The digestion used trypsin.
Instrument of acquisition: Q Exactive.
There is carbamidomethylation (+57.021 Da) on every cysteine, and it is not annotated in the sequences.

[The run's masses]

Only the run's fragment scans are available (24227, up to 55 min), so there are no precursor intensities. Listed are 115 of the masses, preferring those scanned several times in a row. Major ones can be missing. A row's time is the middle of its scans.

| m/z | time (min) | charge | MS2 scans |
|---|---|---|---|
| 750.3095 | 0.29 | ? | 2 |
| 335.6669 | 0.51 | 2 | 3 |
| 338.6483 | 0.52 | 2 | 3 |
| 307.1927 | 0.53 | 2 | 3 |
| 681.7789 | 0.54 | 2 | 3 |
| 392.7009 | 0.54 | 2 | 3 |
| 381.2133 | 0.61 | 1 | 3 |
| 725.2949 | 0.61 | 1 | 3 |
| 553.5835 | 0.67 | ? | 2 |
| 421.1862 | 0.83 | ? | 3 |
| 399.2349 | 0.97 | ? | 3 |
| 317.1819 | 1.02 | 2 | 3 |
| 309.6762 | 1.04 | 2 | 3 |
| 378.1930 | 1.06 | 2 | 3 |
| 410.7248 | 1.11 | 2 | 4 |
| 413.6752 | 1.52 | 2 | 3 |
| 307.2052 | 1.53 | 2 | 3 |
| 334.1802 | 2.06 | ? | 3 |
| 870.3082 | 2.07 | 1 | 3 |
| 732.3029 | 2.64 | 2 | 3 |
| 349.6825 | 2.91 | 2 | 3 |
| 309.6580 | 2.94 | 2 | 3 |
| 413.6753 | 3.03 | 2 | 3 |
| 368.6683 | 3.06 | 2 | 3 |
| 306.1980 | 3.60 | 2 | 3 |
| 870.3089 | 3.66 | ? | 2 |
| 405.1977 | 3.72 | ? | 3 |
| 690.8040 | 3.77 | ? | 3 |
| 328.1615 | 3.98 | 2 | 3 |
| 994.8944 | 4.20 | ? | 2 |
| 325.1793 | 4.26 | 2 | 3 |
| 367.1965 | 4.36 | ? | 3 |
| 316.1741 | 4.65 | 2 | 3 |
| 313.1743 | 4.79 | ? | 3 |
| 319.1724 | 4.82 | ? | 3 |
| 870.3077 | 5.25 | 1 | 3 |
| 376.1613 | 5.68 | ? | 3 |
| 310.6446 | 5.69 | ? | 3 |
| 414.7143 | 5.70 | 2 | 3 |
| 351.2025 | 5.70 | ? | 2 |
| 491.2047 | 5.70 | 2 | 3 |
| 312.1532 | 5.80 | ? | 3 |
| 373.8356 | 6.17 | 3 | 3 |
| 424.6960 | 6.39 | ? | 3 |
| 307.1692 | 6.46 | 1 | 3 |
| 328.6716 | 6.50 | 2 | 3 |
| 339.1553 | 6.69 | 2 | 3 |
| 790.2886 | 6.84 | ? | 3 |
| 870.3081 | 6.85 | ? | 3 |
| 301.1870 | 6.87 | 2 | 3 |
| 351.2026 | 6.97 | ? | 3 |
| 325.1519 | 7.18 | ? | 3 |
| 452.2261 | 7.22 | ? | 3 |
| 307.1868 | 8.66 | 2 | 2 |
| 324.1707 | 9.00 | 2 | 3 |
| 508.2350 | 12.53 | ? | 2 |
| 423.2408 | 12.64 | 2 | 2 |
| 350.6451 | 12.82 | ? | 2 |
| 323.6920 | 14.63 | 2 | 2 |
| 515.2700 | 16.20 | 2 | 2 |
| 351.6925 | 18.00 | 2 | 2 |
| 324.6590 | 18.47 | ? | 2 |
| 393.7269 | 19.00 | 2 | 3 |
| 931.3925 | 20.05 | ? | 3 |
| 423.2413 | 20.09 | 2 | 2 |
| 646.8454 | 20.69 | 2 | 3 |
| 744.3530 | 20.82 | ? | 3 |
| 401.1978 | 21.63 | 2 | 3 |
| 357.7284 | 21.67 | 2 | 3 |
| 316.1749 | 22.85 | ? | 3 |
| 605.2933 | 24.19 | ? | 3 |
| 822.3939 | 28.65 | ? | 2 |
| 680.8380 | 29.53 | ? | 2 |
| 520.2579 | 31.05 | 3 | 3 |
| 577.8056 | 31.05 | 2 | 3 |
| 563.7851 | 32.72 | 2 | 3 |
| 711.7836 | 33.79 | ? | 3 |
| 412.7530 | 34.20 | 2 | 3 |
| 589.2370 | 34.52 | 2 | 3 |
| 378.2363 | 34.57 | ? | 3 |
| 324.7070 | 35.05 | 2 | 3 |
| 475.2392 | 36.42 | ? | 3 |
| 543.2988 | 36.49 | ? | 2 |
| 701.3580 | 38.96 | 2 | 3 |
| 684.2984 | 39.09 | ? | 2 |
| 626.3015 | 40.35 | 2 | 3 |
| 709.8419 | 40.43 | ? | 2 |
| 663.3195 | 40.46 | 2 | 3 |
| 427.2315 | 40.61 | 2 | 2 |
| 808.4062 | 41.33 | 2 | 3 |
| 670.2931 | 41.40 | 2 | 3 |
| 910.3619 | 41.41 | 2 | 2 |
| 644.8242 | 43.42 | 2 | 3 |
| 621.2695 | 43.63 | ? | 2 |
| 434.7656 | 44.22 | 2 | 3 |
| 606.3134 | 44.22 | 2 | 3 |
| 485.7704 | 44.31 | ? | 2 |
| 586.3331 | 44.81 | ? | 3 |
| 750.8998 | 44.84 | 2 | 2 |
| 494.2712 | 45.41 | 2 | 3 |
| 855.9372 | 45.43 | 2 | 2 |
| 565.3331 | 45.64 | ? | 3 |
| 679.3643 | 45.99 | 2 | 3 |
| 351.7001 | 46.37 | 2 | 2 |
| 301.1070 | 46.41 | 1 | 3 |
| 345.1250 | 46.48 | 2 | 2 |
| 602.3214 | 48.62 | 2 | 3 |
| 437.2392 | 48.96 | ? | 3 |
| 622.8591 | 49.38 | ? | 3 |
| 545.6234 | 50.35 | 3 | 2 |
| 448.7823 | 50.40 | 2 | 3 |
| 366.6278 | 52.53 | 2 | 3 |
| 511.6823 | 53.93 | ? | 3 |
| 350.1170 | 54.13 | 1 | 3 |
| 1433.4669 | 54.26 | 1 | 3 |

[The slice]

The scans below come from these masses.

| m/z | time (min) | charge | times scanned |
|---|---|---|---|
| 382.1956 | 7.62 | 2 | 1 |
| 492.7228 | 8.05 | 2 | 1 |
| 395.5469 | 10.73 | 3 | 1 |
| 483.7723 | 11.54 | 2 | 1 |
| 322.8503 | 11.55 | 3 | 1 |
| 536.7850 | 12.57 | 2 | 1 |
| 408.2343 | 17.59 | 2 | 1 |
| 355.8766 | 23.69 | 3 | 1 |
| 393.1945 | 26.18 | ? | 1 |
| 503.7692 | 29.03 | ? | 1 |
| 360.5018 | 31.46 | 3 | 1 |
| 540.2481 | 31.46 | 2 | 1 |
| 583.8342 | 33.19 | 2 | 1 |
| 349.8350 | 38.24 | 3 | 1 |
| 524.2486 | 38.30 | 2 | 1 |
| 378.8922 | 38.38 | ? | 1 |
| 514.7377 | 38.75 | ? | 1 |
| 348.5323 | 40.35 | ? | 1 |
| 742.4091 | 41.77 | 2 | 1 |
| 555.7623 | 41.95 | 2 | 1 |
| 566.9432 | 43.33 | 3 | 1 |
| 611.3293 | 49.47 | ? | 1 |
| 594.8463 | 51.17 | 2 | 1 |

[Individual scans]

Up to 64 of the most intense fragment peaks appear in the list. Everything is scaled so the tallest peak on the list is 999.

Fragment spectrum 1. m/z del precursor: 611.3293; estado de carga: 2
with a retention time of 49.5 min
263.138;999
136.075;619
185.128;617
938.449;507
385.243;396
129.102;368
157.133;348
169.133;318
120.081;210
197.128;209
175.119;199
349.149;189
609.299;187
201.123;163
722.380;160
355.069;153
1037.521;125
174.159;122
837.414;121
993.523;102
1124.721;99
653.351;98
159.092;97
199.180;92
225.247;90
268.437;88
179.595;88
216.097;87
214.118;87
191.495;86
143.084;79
Putative IDs: {"IAVTDLAYEAR": "strong"}
Fragment annotation:
mz,ion
136.075,imm. Y
157.133,a2
175.119,y1
185.128,b2
201.123,internal-VT
385.243,b4
609.299,y5
722.380,y6
837.414,y7
938.449,y8
1037.521,y9

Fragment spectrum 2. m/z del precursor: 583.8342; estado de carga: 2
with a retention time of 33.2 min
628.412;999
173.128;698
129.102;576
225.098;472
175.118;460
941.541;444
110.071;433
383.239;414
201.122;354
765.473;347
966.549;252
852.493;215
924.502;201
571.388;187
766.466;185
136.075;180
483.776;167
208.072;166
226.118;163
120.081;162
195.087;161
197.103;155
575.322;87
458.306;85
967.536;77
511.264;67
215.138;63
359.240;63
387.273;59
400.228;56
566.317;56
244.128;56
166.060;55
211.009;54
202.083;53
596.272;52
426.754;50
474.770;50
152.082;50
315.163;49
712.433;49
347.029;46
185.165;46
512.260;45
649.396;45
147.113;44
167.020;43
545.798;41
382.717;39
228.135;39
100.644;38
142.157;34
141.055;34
Putative IDs: {"SLNSHGIVAIR": "very strong"}
Fragment annotation:
mz,ion
110.071,imm. H
173.128,a2
175.118,y1
195.087,internal-HG
197.103,internal-SH-CO
201.122,b2
202.083,internal-NS
225.098,internal-SH
228.135,internal-LN
315.163,b3
359.240,y3
383.239,y7++
426.754,y8++
458.306,y4
474.770,y9-H2O++
483.776,y9++
571.388,y5
575.322,parent-NH3++
596.272,b6
628.412,y6
765.473,y7
852.493,y8
966.549,y9

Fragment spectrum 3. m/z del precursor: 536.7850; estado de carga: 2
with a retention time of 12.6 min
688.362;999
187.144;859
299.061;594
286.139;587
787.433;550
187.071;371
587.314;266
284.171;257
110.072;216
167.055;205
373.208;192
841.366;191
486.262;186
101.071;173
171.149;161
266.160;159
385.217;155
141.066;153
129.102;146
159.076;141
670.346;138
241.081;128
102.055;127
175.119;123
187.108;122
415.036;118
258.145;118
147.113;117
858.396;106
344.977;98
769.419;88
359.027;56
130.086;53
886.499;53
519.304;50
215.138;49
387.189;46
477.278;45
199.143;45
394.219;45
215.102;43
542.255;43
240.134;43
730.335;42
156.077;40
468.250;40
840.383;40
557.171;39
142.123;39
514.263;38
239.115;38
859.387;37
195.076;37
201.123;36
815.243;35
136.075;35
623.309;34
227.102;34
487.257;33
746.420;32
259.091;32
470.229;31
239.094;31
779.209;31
Putative IDs: {"ADVVTTTTHK": "very strong"}
Fragment annotation:
mz,ion
110.072,imm. H
129.102,y1-H2O
130.086,y1-NH3
147.113,y1
159.076,a2
171.149,internal-VV-CO
187.071,b2
187.108,internal-DV-CO
199.143,internal-VV
201.123,internal-VT
215.102,internal-DV
239.115,internal-TH
258.145,a3
266.160,y2-H2O
284.171,y2
286.139,b3
385.217,y3
394.219,y7++
670.346,b7-H2O
769.419,y7-H2O
787.433,y7
886.499,y8

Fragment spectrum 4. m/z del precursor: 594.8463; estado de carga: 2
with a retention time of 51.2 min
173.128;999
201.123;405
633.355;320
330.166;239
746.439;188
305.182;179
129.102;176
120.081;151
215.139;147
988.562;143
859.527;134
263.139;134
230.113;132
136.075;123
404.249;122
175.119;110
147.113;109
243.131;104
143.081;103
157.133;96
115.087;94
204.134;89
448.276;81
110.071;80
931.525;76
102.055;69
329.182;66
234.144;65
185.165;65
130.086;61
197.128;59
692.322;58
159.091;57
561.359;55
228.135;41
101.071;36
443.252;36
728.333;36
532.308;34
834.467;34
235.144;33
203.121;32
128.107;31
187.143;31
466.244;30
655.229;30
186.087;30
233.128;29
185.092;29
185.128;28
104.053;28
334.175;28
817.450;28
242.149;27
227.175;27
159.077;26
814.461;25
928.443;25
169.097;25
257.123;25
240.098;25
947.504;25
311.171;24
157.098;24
Putative IDs: {"SIELITQVTGK": "very strong"}
Fragment annotation:
mz,ion
101.071,imm. Q
102.055,imm. E
129.102,y1-H2O
130.086,y1-NH3
147.113,y1
159.077,internal-TG
173.128,a2
187.143,internal-IT-CO
197.128,internal-IT-H2O
201.123,b2
204.134,y2
215.139,internal-IT
227.175,internal-LI
228.135,internal-QV
230.113,internal-TQ
243.131,internal-IE
305.182,y3
311.171,internal-TQV-H2O
329.182,internal-TQV
330.166,b3
404.249,y4
443.252,b4
532.308,y5
633.355,y6
746.439,y7
859.527,y8
988.562,y9

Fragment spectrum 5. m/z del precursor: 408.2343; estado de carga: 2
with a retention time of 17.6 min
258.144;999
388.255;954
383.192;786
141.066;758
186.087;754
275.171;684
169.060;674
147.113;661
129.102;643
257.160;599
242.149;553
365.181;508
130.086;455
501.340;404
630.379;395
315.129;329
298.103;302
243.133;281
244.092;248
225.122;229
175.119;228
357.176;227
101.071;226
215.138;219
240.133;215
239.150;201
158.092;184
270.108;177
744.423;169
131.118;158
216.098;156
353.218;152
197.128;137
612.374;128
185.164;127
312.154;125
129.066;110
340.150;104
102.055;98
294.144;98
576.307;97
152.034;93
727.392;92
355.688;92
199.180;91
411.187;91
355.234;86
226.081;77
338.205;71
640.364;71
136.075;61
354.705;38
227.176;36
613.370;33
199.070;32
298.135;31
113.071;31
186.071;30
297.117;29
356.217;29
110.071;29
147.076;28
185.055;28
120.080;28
Putative IDs: {"GQELIQK": "strong"}
Fragment annotation:
mz,ion
101.071,imm. Q
102.055,imm. E
129.102,y1-H2O
130.086,y1-NH3
147.113,y1
158.092,a2
169.060,b2-NH3
186.087,b2
199.180,internal-LI-CO
215.138,internal-EL-CO
225.122,internal-EL-H2O
227.176,internal-LI
242.149,internal-IQ
243.133,internal-EL
257.160,y2-H2O
258.144,y2-NH3
275.171,y2
297.117,b3-H2O
298.103,b3-NH3
315.129,b3
338.205,internal-ELI-H2O
355.234,internal-LIQ
356.217,internal-ELI
388.255,y3
411.187,b4-NH3
501.340,y4
612.374,y5-H2O
630.379,y5

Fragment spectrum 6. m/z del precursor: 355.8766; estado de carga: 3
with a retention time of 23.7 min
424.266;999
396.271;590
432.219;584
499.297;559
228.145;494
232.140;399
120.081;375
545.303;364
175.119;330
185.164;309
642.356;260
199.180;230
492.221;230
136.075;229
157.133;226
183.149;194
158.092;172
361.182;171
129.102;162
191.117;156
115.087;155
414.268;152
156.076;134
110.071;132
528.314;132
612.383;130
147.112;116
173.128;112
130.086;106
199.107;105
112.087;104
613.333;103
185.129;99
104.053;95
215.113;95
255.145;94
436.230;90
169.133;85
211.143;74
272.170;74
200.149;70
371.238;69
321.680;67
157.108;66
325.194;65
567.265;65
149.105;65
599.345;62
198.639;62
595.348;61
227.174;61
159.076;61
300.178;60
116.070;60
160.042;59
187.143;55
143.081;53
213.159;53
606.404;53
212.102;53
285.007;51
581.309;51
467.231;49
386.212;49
Putative IDs: {"RAPVPLAEGR": "very strong"}
Fragment annotation:
mz,ion
112.087,imm. R-NH3
157.108,y1-H2O
158.092,y1-NH3
175.119,y1
200.149,a2
215.113,y2-NH3
228.145,b2
232.140,y2
321.680,y6++
325.194,b3
361.182,y3
396.271,a4
424.266,b4
432.219,y4
545.303,y5
642.356,y6

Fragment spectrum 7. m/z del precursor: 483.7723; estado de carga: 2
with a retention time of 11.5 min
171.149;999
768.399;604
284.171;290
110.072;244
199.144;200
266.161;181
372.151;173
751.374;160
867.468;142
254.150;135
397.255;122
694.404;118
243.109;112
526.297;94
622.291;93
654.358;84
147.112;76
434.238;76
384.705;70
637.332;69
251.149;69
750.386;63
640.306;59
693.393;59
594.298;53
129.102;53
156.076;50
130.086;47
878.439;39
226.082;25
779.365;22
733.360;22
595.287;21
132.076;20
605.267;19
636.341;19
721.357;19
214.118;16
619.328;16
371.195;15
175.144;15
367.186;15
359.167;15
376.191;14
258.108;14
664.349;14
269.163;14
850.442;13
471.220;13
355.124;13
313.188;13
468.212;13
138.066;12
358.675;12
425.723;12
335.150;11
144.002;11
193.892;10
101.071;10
Putative IDs: {"VVNQELHK": "very strong"}
Fragment annotation:
mz,ion
101.071,imm. Q
110.072,imm. H
129.102,y1-H2O
130.086,y1-NH3
147.112,y1
171.149,a2
199.144,b2
214.118,internal-VN
243.109,internal-NQ
251.149,internal-LH
258.108,internal-QE
266.161,y2-H2O
284.171,y2
313.188,b3
371.195,internal-QEL
372.151,internal-NQE
376.191,y6-NH3++
384.705,y6++
397.255,y3
425.723,y7-NH3++
434.238,y7++
471.220,internal-VNQE
526.297,y4
636.341,y5-H2O
637.332,y5-NH3
654.358,y5
750.386,y6-H2O
751.374,y6-NH3
768.399,y6
850.442,y7-NH3
867.468,y7

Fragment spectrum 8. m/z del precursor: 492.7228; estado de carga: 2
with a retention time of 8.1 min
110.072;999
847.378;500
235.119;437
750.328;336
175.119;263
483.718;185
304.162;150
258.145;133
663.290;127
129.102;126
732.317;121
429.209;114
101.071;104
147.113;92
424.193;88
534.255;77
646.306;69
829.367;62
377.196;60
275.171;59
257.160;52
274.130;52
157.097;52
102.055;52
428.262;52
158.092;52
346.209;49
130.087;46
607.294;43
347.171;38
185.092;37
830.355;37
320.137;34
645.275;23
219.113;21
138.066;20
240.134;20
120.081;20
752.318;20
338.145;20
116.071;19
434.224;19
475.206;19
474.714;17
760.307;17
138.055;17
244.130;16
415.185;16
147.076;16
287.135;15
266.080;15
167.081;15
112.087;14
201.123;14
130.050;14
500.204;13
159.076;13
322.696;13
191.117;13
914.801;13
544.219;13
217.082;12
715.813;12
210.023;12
Putative IDs: {"HPSETEER": "very strong"}
Fragment annotation:
mz,ion
102.055,imm. E
110.072,imm. H
112.087,imm. R-NH3
157.097,internal-PS-CO
158.092,y1-NH3
167.081,internal-PS-H2O
175.119,y1
185.092,internal-PS
217.082,internal-SE
235.119,b2
287.135,y2-NH3
304.162,y2
415.185,internal-PSET
424.193,y7++
483.718,parent-H2O++
534.255,y4
663.290,y5
732.317,y6-H2O
750.328,y6
829.367,y7-H2O
830.355,y7-NH3
847.378,y7

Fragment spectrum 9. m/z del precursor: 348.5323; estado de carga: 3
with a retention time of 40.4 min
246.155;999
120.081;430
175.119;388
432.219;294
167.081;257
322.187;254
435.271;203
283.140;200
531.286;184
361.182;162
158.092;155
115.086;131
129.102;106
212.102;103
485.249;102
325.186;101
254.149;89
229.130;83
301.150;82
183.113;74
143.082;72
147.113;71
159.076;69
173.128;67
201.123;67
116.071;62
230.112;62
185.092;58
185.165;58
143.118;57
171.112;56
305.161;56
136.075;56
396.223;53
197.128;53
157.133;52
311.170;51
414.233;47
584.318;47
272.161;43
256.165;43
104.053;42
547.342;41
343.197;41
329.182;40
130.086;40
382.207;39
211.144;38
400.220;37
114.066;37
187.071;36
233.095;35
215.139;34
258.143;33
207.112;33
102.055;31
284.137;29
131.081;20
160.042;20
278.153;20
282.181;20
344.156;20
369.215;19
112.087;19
Putative IDs: {"AALSAVVADAR": "very strong"}
Fragment annotation:
mz,ion
112.087,imm. R-NH3
115.086,a2
131.081,internal-SA-CO
143.082,b2
143.118,internal-AV-CO
158.092,y1-NH3
159.076,internal-SA
171.112,internal-AV
173.128,internal-LS-CO
175.119,y1
183.113,internal-LS-H2O
187.071,internal-AD
201.123,internal-LS
229.130,y2-NH3
246.155,y2
254.149,internal-ALS-H2O
256.165,b3
258.143,internal-SAV
272.161,internal-ALS
325.186,b4-H2O
343.197,b4
344.156,y3-NH3
361.182,y3
396.223,b5-H2O
414.233,b5
432.219,y4
531.286,y5

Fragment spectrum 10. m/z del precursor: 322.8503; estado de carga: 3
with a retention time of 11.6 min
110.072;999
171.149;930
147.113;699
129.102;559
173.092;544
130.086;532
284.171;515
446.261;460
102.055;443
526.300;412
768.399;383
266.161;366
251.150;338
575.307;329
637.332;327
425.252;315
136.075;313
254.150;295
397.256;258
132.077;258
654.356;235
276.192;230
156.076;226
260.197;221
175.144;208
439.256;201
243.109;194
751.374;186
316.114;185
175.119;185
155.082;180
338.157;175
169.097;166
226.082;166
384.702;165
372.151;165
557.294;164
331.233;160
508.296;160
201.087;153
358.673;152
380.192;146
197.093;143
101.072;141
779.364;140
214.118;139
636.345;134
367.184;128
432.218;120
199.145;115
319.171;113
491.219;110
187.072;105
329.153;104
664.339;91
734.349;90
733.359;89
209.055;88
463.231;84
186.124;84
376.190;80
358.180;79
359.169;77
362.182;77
Same neutral mass as scan 7, at another charge and at about the same time. The peaks in common include scan 7's b2, y1, y2, y3, y4, y5, y6 and y6++.
Putative IDs: {"VVNQELHK": "very strong"}
Fragment annotation:
mz,ion
101.072,imm. Q
102.055,imm. E
110.072,imm. H
129.102,y1-H2O
130.086,y1-NH3
147.113,y1
171.149,a2
199.145,b2
266.161,y2-H2O
284.171,y2
319.171,y5-NH3++
362.182,internal-ELH-H2O
372.151,internal-NQE
376.190,y6-NH3++
380.192,internal-ELH
384.702,y6++
397.256,y3
526.300,y4
636.345,y5-H2O
637.332,y5-NH3
654.356,y5
751.374,y6-NH3
768.399,y6

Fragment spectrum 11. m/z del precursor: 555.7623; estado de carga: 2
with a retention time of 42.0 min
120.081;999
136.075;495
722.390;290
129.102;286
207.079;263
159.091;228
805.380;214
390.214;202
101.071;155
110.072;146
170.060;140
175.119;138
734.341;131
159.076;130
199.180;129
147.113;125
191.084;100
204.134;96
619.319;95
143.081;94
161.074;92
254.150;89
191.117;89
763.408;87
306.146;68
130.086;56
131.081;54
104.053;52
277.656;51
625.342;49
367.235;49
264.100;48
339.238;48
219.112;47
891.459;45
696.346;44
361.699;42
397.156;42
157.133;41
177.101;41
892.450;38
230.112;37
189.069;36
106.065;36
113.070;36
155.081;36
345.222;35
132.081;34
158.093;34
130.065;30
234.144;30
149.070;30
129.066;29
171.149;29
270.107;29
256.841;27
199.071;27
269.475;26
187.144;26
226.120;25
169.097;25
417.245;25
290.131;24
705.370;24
Putative IDs: {"TGFADTQWGK": "strong"}
Fragment annotation:
mz,ion
101.071,imm. Q
120.081,imm. F
129.102,y1-H2O
130.086,y1-NH3
131.081,a2
147.113,y1
159.076,b2
159.091,imm. W
204.134,y2
306.146,b3
390.214,y3
619.319,y5
734.341,y6
805.380,y7

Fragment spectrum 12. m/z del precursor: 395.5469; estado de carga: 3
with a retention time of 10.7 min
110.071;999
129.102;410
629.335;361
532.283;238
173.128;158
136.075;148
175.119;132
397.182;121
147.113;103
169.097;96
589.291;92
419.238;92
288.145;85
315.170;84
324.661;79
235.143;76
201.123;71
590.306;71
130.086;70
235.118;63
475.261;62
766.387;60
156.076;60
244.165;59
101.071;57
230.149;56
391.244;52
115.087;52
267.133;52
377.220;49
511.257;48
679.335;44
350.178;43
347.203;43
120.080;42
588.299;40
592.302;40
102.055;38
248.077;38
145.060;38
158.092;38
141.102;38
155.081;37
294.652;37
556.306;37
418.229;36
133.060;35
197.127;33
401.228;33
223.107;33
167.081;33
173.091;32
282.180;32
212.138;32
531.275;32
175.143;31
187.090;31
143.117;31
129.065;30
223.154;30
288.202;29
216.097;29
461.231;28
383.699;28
Putative IDs: {"HPALHPGQTAR": "very strong"}
Fragment annotation:
mz,ion
101.071,imm. Q
110.071,imm. H
141.102,internal-PA-CO
155.081,internal-PG
158.092,y1-NH3
169.097,internal-PA
173.091,internal-TA
175.119,y1
235.118,b2
282.180,internal-PAL
288.145,b3-H2O
315.170,y6++
347.203,y3
383.699,y7++
391.244,a4
401.228,b4-H2O
419.238,b4
461.231,b9-H2O++
475.261,y4
532.283,y5
629.335,y6
766.387,y7

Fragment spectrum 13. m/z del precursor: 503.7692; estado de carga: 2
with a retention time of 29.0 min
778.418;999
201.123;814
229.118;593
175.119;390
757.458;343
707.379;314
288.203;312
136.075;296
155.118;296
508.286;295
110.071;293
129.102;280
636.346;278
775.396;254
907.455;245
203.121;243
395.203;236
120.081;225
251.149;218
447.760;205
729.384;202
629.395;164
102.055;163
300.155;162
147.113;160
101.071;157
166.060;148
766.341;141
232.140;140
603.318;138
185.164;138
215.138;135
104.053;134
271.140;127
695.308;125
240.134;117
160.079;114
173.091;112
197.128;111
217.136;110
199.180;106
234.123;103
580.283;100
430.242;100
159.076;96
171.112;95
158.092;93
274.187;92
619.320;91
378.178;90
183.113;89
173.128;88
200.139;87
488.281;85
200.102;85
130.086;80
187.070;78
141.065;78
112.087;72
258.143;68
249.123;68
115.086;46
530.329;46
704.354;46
Putative IDs: {"VEAAQIYGR": "very strong"}
Fragment annotation:
mz,ion
101.071,imm. Q
102.055,imm. E
112.087,imm. R-NH3
136.075,imm. Y
158.092,y1-NH3
175.119,y1
200.102,internal-AQ
201.123,a2
229.118,b2
232.140,y2
271.140,internal-AAQ
300.155,b3
378.178,y3-NH3
395.203,y3
508.286,y4
619.320,y5-NH3
636.346,y5
707.379,y6
775.396,b7
778.418,y7
907.455,y8

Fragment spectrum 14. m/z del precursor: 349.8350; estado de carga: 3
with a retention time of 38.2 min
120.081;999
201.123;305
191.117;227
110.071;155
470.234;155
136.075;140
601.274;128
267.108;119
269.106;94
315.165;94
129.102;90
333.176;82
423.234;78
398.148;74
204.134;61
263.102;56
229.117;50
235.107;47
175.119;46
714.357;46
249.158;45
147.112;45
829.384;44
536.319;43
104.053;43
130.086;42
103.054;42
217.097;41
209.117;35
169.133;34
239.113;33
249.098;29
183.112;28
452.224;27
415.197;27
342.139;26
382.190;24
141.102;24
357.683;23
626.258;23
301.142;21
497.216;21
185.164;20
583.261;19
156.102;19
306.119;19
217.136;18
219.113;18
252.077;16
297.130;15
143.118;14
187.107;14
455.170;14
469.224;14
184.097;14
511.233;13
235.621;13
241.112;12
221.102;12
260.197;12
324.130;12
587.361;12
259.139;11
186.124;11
Putative IDs: {"AFDLMHEGK": "very strong"}
Fragment annotation:
mz,ion
104.053,imm. M
110.071,imm. H
120.081,imm. F
129.102,y1-H2O
130.086,y1-NH3
147.112,y1
186.124,y2-H2O
187.107,y2-NH3
191.117,a2
201.123,internal-DL-CO
204.134,y2
219.113,b2
229.117,internal-DL
235.107,internal-FD-CO
235.621,y4++
239.113,internal-HE-CO
241.112,internal-MH-CO
249.098,internal-HE-H2O
263.102,internal-FD
267.108,internal-HE
269.106,internal-MH
301.142,y5++
306.119,internal-HEG-H2O
315.165,y3-H2O
324.130,internal-HEG
333.176,y3
357.683,y6++
382.190,internal-LMH
398.148,internal-MHE
415.197,y7++
452.224,y4-H2O
455.170,internal-MHEG
470.234,y4
497.216,internal-DLMH
511.233,internal-LMHE
583.261,y5-H2O
601.274,y5
714.357,y6
829.384,y7

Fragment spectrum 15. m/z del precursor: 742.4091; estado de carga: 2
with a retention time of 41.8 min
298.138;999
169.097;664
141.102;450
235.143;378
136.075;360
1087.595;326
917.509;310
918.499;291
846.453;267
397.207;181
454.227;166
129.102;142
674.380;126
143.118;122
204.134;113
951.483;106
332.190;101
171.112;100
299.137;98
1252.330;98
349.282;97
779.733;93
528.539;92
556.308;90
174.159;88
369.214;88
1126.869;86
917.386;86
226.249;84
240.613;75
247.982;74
Putative IDs: {"PAEVGIATATQLQGK": "very strong"}
Fragment annotation:
mz,ion
129.102,y1-H2O
141.102,a2
143.118,internal-GI-CO
169.097,b2
171.112,internal-GI
204.134,y2
298.138,b3
332.190,y3
369.214,a4
397.207,b4
454.227,b5
556.308,y5-NH3
674.380,y6
846.453,y8
917.509,y9
1087.595,y11

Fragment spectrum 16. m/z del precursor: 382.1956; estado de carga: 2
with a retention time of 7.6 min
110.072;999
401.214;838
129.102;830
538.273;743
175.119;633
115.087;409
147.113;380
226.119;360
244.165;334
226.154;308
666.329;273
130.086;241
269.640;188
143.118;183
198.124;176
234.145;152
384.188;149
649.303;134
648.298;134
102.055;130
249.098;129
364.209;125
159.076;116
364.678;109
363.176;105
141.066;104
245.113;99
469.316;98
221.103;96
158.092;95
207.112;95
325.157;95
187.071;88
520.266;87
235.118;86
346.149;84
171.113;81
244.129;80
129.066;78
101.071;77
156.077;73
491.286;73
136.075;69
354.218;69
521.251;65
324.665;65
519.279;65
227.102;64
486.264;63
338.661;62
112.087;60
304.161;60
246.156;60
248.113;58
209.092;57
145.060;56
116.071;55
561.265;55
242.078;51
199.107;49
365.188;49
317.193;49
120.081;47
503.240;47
Putative IDs: no reliable match

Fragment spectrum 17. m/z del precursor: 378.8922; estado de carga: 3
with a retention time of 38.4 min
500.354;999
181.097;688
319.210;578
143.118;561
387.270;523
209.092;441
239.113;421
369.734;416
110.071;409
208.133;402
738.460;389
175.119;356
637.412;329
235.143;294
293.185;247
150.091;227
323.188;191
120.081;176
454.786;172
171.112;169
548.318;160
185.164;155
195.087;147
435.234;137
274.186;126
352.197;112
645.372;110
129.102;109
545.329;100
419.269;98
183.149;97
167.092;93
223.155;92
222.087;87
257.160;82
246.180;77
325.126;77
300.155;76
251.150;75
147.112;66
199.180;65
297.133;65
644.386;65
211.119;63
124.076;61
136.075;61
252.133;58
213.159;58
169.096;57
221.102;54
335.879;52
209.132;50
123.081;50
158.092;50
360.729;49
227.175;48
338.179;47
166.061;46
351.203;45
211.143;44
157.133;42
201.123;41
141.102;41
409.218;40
Putative IDs: {"EPAVTHILVR": "very strong"}
Fragment annotation:
mz,ion
110.071,imm. H
141.102,internal-PA-CO
143.118,internal-AV-CO
158.092,y1-NH3
169.096,internal-PA
171.112,internal-AV
175.119,y1
185.164,internal-LV-CO
199.180,internal-IL-CO
201.123,internal-VT
209.092,b2-H2O
211.119,internal-TH-CO
213.159,internal-LV
221.102,internal-TH-H2O
223.155,internal-HI-CO
227.175,internal-IL
239.113,internal-TH
251.150,internal-HI
257.160,y2-NH3
274.186,y2
319.210,y5++
335.879,y9+++
338.179,internal-VTH
352.197,internal-THI
360.729,y6-H2O++
369.734,y6++
387.270,y3
409.218,internal-AVTH
419.269,y7++
454.786,y8++
500.354,y4
637.412,y5
738.460,y6

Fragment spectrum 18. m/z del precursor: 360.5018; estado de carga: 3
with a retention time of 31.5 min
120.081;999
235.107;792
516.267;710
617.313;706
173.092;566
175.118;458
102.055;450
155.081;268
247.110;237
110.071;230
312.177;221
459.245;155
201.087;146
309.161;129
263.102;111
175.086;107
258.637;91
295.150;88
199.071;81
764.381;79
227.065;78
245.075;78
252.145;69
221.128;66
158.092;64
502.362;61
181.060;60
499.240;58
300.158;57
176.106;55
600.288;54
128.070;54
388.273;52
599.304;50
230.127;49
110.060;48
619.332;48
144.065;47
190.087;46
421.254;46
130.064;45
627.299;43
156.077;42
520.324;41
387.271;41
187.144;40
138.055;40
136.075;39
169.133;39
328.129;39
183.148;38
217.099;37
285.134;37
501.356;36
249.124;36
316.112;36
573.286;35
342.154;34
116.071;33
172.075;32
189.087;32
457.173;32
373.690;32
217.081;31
Putative IDs: {"AEDFTGFHR": "very strong"}
Fragment annotation:
mz,ion
102.055,imm. E
110.071,imm. H
120.081,imm. F
158.092,y1-NH3
173.092,a2
175.118,y1
201.087,b2
217.081,internal-ED-CO
221.128,internal-FT-CO
227.065,internal-ED-H2O
230.127,y3++
235.107,internal-DF-CO
245.075,internal-ED
249.124,internal-FT
258.637,y4++
263.102,internal-DF
285.134,internal-FH
295.150,y2-NH3
300.158,y5-H2O++
309.161,y5++
312.177,y2
316.112,b3
342.154,internal-GFH
373.690,y6-H2O++
459.245,y3
499.240,y4-NH3
516.267,y4
599.304,y5-H2O
600.288,y5-NH3
617.313,y5
764.381,y6

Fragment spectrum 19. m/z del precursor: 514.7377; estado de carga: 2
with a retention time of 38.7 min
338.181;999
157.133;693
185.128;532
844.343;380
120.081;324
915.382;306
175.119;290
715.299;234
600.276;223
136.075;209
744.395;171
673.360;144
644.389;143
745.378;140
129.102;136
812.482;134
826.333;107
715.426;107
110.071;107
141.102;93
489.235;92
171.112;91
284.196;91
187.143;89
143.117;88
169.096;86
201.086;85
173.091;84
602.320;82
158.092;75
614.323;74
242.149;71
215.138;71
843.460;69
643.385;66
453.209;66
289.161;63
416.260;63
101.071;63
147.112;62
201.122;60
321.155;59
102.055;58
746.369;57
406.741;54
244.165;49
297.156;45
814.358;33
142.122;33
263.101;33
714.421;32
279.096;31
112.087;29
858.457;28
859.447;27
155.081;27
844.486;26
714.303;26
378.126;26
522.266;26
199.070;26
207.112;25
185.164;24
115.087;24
Putative IDs: {"LAEDFDYR": "very strong"}
Fragment annotation:
mz,ion
102.055,imm. E
112.087,imm. R-NH3
120.081,imm. F
136.075,imm. Y
157.133,a2
158.092,y1-NH3
173.091,internal-AE-CO
175.119,y1
185.128,b2
201.086,internal-AE
263.101,internal-DF
279.096,internal-DY
321.155,y2-NH3
338.181,y2
378.126,internal-DFD
453.209,y3
600.276,y4
715.299,y5
826.333,y6-H2O
844.343,y6
915.382,y7

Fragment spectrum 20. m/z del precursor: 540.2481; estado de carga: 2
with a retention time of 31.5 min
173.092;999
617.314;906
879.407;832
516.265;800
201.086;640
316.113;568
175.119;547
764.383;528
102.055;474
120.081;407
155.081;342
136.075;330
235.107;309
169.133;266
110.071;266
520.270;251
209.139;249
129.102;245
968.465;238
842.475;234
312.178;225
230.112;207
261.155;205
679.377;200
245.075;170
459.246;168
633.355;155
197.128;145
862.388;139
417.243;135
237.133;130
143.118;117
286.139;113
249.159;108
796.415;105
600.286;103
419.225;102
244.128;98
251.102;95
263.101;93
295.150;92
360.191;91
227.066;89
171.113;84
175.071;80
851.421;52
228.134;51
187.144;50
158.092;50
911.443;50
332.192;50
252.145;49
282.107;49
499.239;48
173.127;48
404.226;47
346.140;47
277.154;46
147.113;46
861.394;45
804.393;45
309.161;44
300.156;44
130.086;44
The same neutral mass as scan 18, in a different charge state and at about the same time. Recurring here: that scan's b3, y1, y2, y3, y4, y5, y5++ and y6.
Putative IDs: {"AEDFTGFHR": "very strong"}
Fragment annotation:
mz,ion
102.055,imm. E
110.071,imm. H
120.081,imm. F
158.092,y1-NH3
173.092,a2
175.119,y1
201.086,b2
227.066,internal-ED-H2O
235.107,internal-DF-CO
245.075,internal-ED
263.101,internal-DF
295.150,y2-NH3
300.156,y5-H2O++
309.161,y5++
312.178,y2
316.113,b3
459.246,y3
499.239,y4-NH3
516.265,y4
600.286,y5-NH3
617.314,y5
764.383,y6
861.394,y7-H2O
862.388,y7-NH3
879.407,y7

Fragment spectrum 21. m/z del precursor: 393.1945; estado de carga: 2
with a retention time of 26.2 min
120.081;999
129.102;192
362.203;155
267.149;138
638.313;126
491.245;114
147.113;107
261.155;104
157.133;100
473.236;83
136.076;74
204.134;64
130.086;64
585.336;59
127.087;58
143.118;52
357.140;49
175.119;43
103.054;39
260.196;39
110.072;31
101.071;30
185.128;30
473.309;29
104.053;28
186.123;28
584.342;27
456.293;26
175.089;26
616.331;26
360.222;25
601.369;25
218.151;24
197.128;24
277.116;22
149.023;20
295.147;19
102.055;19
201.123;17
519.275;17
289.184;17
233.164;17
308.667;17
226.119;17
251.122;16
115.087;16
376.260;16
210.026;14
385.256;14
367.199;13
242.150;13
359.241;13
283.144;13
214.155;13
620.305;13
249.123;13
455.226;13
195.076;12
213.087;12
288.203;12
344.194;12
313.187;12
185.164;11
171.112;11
Putative IDs: {"FFETGGK": "very strong"}
Fragment annotation:
mz,ion
102.055,imm. E
120.081,imm. F
129.102,y1-H2O
130.086,y1-NH3
147.113,y1
186.123,y2-H2O
204.134,y2
249.123,internal-FE-CO
261.155,y3
267.149,a2
277.116,internal-FE
295.147,b2
344.194,y4-H2O
362.203,y4
473.236,y5-H2O
491.245,y5
620.305,y6-H2O
638.313,y6

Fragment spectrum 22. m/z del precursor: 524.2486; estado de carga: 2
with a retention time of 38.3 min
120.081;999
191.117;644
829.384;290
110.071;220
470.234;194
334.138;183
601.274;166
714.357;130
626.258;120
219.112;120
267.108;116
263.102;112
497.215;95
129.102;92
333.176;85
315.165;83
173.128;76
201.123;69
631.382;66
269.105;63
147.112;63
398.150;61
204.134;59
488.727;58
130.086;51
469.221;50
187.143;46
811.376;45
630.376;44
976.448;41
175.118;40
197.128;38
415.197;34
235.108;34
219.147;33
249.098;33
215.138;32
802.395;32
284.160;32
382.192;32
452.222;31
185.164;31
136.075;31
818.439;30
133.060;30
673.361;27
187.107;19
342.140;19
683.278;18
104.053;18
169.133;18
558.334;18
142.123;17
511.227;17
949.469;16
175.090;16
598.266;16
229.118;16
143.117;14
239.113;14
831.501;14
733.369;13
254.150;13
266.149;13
Same neutral mass as scan 14, at another charge and at about the same time. Shared peaks include scan 14's y1, y2, y3, y4, y5, y6, y7 and y7++.
Putative IDs: {"AFDLMHEGK": "very strong"}
Fragment annotation:
mz,ion
104.053,imm. M
110.071,imm. H
120.081,imm. F
129.102,y1-H2O
130.086,y1-NH3
147.112,y1
187.107,y2-NH3
191.117,a2
201.123,internal-DL-CO
204.134,y2
219.112,b2
229.118,internal-DL
235.108,internal-FD-CO
239.113,internal-HE-CO
249.098,internal-HE-H2O
263.102,internal-FD
267.108,internal-HE
269.105,internal-MH
315.165,y3-H2O
333.176,y3
334.138,b3
382.192,internal-LMH
398.150,internal-MHE
415.197,y7++
452.222,y4-H2O
470.234,y4
488.727,y8++
497.215,internal-DLMH
511.227,internal-LMHE
601.274,y5
714.357,y6
811.376,y7-H2O
829.384,y7
976.448,y8

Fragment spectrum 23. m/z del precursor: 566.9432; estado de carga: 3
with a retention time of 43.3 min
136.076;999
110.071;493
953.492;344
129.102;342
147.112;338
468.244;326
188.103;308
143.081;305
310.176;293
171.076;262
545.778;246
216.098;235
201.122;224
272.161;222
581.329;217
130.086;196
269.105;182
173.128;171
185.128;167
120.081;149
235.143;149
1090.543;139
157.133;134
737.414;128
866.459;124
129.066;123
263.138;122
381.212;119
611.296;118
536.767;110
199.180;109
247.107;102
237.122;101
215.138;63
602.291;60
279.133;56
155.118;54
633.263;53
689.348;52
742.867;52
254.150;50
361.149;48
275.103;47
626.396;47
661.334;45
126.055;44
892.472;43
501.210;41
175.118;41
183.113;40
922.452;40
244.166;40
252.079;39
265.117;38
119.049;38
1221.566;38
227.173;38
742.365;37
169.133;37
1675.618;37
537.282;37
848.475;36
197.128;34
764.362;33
Putative IDs: {"NTYVMHSEGVLSAYK": "very strong"}
Fragment annotation:
mz,ion
110.071,imm. H
129.102,y1-H2O
130.086,y1-NH3
136.076,imm. Y
147.112,y1
173.128,internal-LS-CO
183.113,internal-LS-H2O
188.103,a2
201.122,internal-LS
216.098,b2
235.143,internal-YV-CO
237.122,internal-TY-CO
247.107,internal-TY-H2O
254.150,internal-LSA-H2O
263.138,internal-YV
265.117,internal-TY
269.105,internal-MH
272.161,internal-LSA
310.176,y2
361.149,b3-H2O
381.212,y3
468.244,y4
501.210,b9-H2O++
545.778,y10++
581.329,y5
602.291,y11-H2O++
611.296,y11++
737.414,y7
742.365,y13++
742.867,y13++ 13C
866.459,y8
953.492,y9
1090.543,y10

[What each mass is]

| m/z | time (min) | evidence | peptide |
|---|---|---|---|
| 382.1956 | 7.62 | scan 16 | unknown |
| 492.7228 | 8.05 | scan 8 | HPSETEER |
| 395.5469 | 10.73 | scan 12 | HPALHPGQTAR |
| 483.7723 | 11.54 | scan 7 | VVNQELHK |
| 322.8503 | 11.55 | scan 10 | VVNQELHK |
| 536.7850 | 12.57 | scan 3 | ADVVTTTTHK |
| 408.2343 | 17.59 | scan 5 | GQELIQK |
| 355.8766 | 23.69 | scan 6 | RAPVPLAEGR |
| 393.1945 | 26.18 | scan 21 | FFETGGK |
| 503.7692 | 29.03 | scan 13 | VEAAQIYGR |
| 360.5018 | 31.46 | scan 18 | AEDFTGFHR |
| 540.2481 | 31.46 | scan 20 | AEDFTGFHR |
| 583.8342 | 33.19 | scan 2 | SLNSHGIVAIR |
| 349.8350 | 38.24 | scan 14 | AFDLMHEGK |
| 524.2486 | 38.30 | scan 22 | AFDLMHEGK |
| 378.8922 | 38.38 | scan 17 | EPAVTHILVR |
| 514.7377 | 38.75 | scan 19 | LAEDFDYR |
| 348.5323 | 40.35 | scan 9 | AALSAVVADAR |
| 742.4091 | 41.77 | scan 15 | PAEVGIATATQLQGK |
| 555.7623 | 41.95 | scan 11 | TGFADTQWGK |
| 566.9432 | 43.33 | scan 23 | NTYVMHSEGVLSAYK |
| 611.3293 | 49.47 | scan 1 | IAVTDLAYEAR |
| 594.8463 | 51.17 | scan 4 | SIELITQVTGK |